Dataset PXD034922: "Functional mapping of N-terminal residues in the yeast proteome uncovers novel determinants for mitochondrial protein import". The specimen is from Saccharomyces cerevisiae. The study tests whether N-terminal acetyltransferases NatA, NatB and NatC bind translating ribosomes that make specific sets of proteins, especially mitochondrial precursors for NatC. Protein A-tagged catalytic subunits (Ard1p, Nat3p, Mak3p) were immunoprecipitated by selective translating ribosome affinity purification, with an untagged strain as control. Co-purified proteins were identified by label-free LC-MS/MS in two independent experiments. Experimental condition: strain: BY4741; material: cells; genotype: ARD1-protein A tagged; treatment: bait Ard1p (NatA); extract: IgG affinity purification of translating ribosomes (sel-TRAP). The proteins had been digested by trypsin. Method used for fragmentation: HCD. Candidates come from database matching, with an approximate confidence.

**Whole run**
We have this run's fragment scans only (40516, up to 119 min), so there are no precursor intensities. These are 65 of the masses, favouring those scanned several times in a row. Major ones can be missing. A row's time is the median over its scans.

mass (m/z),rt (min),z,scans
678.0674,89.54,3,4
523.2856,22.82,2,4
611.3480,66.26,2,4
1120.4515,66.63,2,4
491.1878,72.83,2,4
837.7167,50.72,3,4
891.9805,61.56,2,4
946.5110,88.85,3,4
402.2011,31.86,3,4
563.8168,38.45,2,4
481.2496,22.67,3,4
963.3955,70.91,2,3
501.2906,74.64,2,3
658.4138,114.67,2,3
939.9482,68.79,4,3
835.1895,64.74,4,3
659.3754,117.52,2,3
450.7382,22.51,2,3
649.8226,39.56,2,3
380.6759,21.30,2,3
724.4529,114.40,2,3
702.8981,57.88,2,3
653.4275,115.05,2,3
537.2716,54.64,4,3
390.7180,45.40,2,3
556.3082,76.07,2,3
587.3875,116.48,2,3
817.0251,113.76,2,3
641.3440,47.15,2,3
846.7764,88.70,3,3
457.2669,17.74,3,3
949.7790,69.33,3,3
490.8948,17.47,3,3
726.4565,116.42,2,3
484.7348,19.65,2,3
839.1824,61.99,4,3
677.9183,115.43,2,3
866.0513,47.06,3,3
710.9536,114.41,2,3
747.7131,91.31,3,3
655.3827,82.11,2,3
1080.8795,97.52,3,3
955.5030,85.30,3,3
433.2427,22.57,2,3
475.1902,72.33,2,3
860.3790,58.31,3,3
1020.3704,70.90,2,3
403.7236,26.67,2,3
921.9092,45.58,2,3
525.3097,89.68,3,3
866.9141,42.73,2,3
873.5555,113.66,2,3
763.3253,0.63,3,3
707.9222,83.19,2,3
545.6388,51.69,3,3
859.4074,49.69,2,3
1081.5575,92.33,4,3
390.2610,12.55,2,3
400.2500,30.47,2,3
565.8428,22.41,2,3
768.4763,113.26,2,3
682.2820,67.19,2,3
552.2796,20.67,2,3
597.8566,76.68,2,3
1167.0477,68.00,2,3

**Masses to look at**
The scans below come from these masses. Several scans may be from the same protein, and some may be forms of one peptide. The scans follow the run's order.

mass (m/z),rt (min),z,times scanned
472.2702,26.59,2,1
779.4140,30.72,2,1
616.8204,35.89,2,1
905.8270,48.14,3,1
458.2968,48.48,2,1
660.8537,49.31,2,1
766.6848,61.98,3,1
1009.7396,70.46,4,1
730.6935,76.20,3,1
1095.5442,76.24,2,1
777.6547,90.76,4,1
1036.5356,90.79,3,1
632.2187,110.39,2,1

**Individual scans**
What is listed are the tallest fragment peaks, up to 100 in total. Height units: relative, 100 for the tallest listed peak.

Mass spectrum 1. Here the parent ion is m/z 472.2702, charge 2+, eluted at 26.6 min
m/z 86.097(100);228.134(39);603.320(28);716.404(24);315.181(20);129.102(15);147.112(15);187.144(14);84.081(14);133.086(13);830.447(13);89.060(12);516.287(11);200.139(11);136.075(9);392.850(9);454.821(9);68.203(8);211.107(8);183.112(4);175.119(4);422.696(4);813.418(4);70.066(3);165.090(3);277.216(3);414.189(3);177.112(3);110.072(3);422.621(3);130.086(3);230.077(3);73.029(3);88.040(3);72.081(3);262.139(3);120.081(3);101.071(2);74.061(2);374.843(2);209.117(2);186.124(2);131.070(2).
Peak identities: {"imm L/I": 86.097, "y1": 175.119, "a2": 200.139, "b2-NH3": 211.107, "b2": 228.134, "y4": 516.287, "y5": 603.320, "y6": 716.404, "y7-NH3": 813.418, "y7": 830.447}
What it could be:
1) INISNNIR [0.99]
Source protein: PAB1-binding protein 2 (PBP2, P38151)

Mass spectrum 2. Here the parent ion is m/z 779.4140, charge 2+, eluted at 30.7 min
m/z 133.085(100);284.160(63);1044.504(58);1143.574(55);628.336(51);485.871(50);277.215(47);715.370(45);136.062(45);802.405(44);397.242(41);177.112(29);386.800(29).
Peak identities: {"b3-H2O": 284.160, "b4-H2O": 397.242, "y6": 628.336, "y7": 715.370, "y8": 802.405, "y10": 1044.504, "y11": 1143.574}
What it could be:
1) LSTIVNQSSPTPASR [0.90]
Source protein: Serine/threonine-protein kinase GIN4 (GIN4, Q12263)

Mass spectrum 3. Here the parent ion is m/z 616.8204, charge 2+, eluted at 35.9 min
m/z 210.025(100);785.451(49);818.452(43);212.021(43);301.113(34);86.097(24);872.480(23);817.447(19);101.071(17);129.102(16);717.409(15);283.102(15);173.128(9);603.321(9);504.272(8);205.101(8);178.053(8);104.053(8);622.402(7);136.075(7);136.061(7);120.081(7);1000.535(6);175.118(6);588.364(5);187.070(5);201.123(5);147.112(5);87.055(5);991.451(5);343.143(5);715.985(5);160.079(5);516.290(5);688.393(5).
Peak identities: {"imm L/I": 86.097, "imm Q": 101.071, "imm M": 104.053, "y1": 175.118, "a2": 205.101, "b3-H2O": 343.143, "y4": 504.272, "y6": 688.393, "y7": 785.451, "y8": 872.480, "y9": 1000.535}
What it could be:
1) MTQSPALSLER [0.99]
Source protein: SAGA complex subunit SPT8 (SPT8, P38915)

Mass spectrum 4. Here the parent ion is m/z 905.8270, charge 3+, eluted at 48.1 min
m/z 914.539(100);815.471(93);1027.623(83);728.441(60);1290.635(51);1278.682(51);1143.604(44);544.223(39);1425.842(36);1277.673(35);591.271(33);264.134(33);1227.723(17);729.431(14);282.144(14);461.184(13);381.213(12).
Peak identities: {"b4": 461.184, "b5-H2O": 544.223, "y6": 728.441, "y7": 815.471, "y8": 914.539, "y9": 1027.623, "y11": 1227.723, "b12": 1290.635, "y13": 1425.842}
What it could be:
1) [+42.0106]-STETTKPSITTTPTTVLVSPNTLKR [0.90]
Source protein: PAB1-binding protein 2 (PBP2, P38151)

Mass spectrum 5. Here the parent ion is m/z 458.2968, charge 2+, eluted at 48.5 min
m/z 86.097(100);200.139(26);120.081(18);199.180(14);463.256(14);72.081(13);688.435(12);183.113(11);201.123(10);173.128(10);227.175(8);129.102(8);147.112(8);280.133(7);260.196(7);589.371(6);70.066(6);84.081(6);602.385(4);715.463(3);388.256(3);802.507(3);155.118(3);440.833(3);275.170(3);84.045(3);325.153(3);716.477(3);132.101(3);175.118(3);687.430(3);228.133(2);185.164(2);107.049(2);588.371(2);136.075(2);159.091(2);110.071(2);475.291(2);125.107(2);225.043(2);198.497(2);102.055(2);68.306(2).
Peak identities: {"imm Q-NH3": 84.045, "imm K-NH3": 84.081, "imm L/I": 86.097, "y1-H2O": 129.102, "y1": 147.112, "a2": 173.128, "b2-H2O": 183.113, "int. IL-CO": 199.180, "b2": 201.123, "int. IL": 227.175, "y2": 275.170, "y3": 388.256, "y5": 602.385, "y6": 715.463, "y7": 802.507}
What it could be:
1) LSLTILQK [0.80]
2) LSIDKVLK [0.15]
Another sequence also explains some of the peaks.
Source protein: SAGA complex subunit SPT8 (SPT8, P38915), if the peptide is right

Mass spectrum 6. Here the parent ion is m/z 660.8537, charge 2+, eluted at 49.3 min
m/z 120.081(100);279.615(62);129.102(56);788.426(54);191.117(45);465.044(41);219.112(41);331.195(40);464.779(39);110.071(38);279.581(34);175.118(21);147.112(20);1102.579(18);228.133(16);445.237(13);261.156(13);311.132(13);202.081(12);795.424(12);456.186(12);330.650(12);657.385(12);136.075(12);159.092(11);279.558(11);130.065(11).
Peak identities: {"imm F": 120.081, "y1-H2O": 129.102, "y1": 147.112, "a2": 191.117, "int. SN": 202.081, "b2": 219.112, "int. NL": 228.133, "y3": 331.195, "y4": 445.237, "y6": 657.385, "y7": 788.426, "y10": 1102.579}
What it could be:
1) FASNLMVINPSK [0.99]
Source protein: Glucose N-acetyltransferase 1 (GNT1, Q12096)

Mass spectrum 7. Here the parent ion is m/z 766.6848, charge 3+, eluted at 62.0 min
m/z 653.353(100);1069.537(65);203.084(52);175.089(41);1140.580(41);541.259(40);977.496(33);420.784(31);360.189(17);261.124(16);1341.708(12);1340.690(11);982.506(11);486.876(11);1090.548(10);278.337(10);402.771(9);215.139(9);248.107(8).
Peak identities: {"a2": 175.089, "b2": 203.084, "y5": 653.353, "y8": 982.506, "y9": 1069.537, "y10": 1140.580, "y12": 1340.690}
What it could be:
1) AMMSENMYSLASSEIPMHIR [0.90]
Source protein: DNA-dependent ATPase MGS1 (MGS1, P40151)

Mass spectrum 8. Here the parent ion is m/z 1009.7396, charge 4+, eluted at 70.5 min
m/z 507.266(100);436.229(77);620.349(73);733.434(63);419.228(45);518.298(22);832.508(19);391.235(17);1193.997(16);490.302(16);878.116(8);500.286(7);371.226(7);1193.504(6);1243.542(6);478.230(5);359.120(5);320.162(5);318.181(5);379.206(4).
Peak identities: -
What it could be: unknown

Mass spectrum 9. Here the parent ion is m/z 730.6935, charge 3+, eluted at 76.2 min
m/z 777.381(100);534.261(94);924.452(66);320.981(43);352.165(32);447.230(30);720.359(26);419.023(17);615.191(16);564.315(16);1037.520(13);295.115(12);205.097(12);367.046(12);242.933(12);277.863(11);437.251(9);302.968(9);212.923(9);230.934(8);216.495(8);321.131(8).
Peak identities: {"b2": 205.097, "b3": 352.165, "y4": 447.230, "y5": 534.261, "b5": 564.315, "y7": 720.359, "y8": 777.381, "y9": 924.452}
What it could be:
1) FGFIVMDGQGTLFGSVSGNTR [0.90]
Source protein: Eukaryotic peptide chain release factor subunit 1 (SUP45, P12385)

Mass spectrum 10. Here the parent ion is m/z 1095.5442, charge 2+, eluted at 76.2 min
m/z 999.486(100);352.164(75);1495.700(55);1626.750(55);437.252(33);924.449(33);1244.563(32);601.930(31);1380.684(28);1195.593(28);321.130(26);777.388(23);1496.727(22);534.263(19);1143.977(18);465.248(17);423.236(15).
The same neutral mass as scan 9, at another charge and at about the same time. Recurring here: that scan's b3, y5, y8 and y9.
Peak identities: {"b3": 352.164, "a4": 437.252, "b4": 465.248, "y5": 534.263, "y8": 777.388, "y9": 924.449, "y12": 1195.593, "y14": 1380.684, "y15": 1495.700, "y16": 1626.750}
What it could be:
1) FGFIVMDGQGTLFGSVSGNTR [0.90]
Source protein: Eukaryotic peptide chain release factor subunit 1 (SUP45, P12385)

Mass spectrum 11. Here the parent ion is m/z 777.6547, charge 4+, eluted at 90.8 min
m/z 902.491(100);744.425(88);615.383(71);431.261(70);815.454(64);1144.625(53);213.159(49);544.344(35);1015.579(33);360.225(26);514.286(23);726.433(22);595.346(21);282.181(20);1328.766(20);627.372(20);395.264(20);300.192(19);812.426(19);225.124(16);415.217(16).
Peak identities: {"b2": 213.159, "b3-H2O": 282.181, "b3": 300.192, "y3": 360.225, "b4-H2O": 395.264, "int. SIVD": 415.217, "y4": 431.261, "y5": 544.344, "y6": 615.383, "b6": 627.372, "b7": 726.433, "y7": 744.425, "y8": 815.454, "y9": 902.491, "y10": 1015.579, "y11": 1144.625}
What it could be:
1) VISIVDVSYGGENGFNQAIELSAEALANVK [0.90]
Source protein: Eukaryotic peptide chain release factor subunit 1 (SUP45, P12385)

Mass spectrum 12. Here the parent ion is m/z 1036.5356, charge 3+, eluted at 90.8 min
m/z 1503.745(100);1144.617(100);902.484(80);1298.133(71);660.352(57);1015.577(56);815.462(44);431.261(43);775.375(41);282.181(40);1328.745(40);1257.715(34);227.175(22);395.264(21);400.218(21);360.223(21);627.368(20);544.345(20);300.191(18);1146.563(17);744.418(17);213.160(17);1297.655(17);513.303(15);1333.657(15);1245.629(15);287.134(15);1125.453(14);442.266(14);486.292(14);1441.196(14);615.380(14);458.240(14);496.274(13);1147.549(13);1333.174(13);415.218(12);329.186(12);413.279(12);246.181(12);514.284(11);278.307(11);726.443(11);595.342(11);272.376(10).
Same neutral mass as scan 11, at another charge and at about the same time. Recurring here: that scan's y4, y5, y6, y7, y8, y9, y10 and y11.
Peak identities: {"b2": 213.160, "y2": 246.181, "b3-H2O": 282.181, "b3": 300.191, "y3": 360.223, "b4-H2O": 395.264, "b4": 413.279, "int. SIVD": 415.218, "y4": 431.261, "y5": 544.345, "y6": 615.380, "b6": 627.368, "b7": 726.443, "y7": 744.418, "y8": 815.462, "y9": 902.484, "y10": 1015.577, "y11": 1144.617, "y12": 1257.715, "y13": 1328.745, "b13": 1333.657}
What it could be:
1) VISIVDVSYGGENGFNQAIELSAEALANVK [0.99]
Source protein: Eukaryotic peptide chain release factor subunit 1 (SUP45, P12385)

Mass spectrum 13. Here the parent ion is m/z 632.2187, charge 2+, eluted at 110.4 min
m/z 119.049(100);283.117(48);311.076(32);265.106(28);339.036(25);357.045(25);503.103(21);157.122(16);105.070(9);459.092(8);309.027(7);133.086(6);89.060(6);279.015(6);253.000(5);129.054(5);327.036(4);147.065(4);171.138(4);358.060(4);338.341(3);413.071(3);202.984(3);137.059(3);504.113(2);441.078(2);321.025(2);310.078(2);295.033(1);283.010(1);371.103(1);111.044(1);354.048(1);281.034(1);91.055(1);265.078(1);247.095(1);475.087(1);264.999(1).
Peak identities: -
What it could be: none found

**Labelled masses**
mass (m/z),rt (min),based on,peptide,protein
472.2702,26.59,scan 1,INISNNIR,PBP2
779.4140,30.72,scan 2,LSTIVNQSSPTPASR,GIN4
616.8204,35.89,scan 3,MTQSPALSLER,SPT8
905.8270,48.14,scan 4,[+42.0106]-STETTKPSITTTPTTVLVSPNTLKR,PBP2
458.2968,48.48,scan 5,LSLTILQK (uncertain),"SPT8, if the peptide is right"
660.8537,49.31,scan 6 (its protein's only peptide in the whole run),FASNLMVINPSK,GNT1 (rests on one peptide)
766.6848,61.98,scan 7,AMMSENMYSLASSEIPMHIR,MGS1
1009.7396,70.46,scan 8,no label,-
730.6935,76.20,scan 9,FGFIVMDGQGTLFGSVSGNTR,SUP45
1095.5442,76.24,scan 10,FGFIVMDGQGTLFGSVSGNTR,SUP45
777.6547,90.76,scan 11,VISIVDVSYGGENGFNQAIELSAEALANVK,SUP45
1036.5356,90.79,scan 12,VISIVDVSYGGENGFNQAIELSAEALANVK,SUP45
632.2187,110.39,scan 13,no label,-

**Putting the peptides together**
- Scans 1 and 4: 2 peptides of PAB1-binding protein 2 (PBP2, P38151). These scans cover residues 2-26 and 100-107 of its 413 residues.
- Scans 9, 10, 11 and 12: 2 peptides of Eukaryotic peptide chain release factor subunit 1 (SUP45, P12385). These scans cover residues 143-163 and 247-276 of its 437 residues.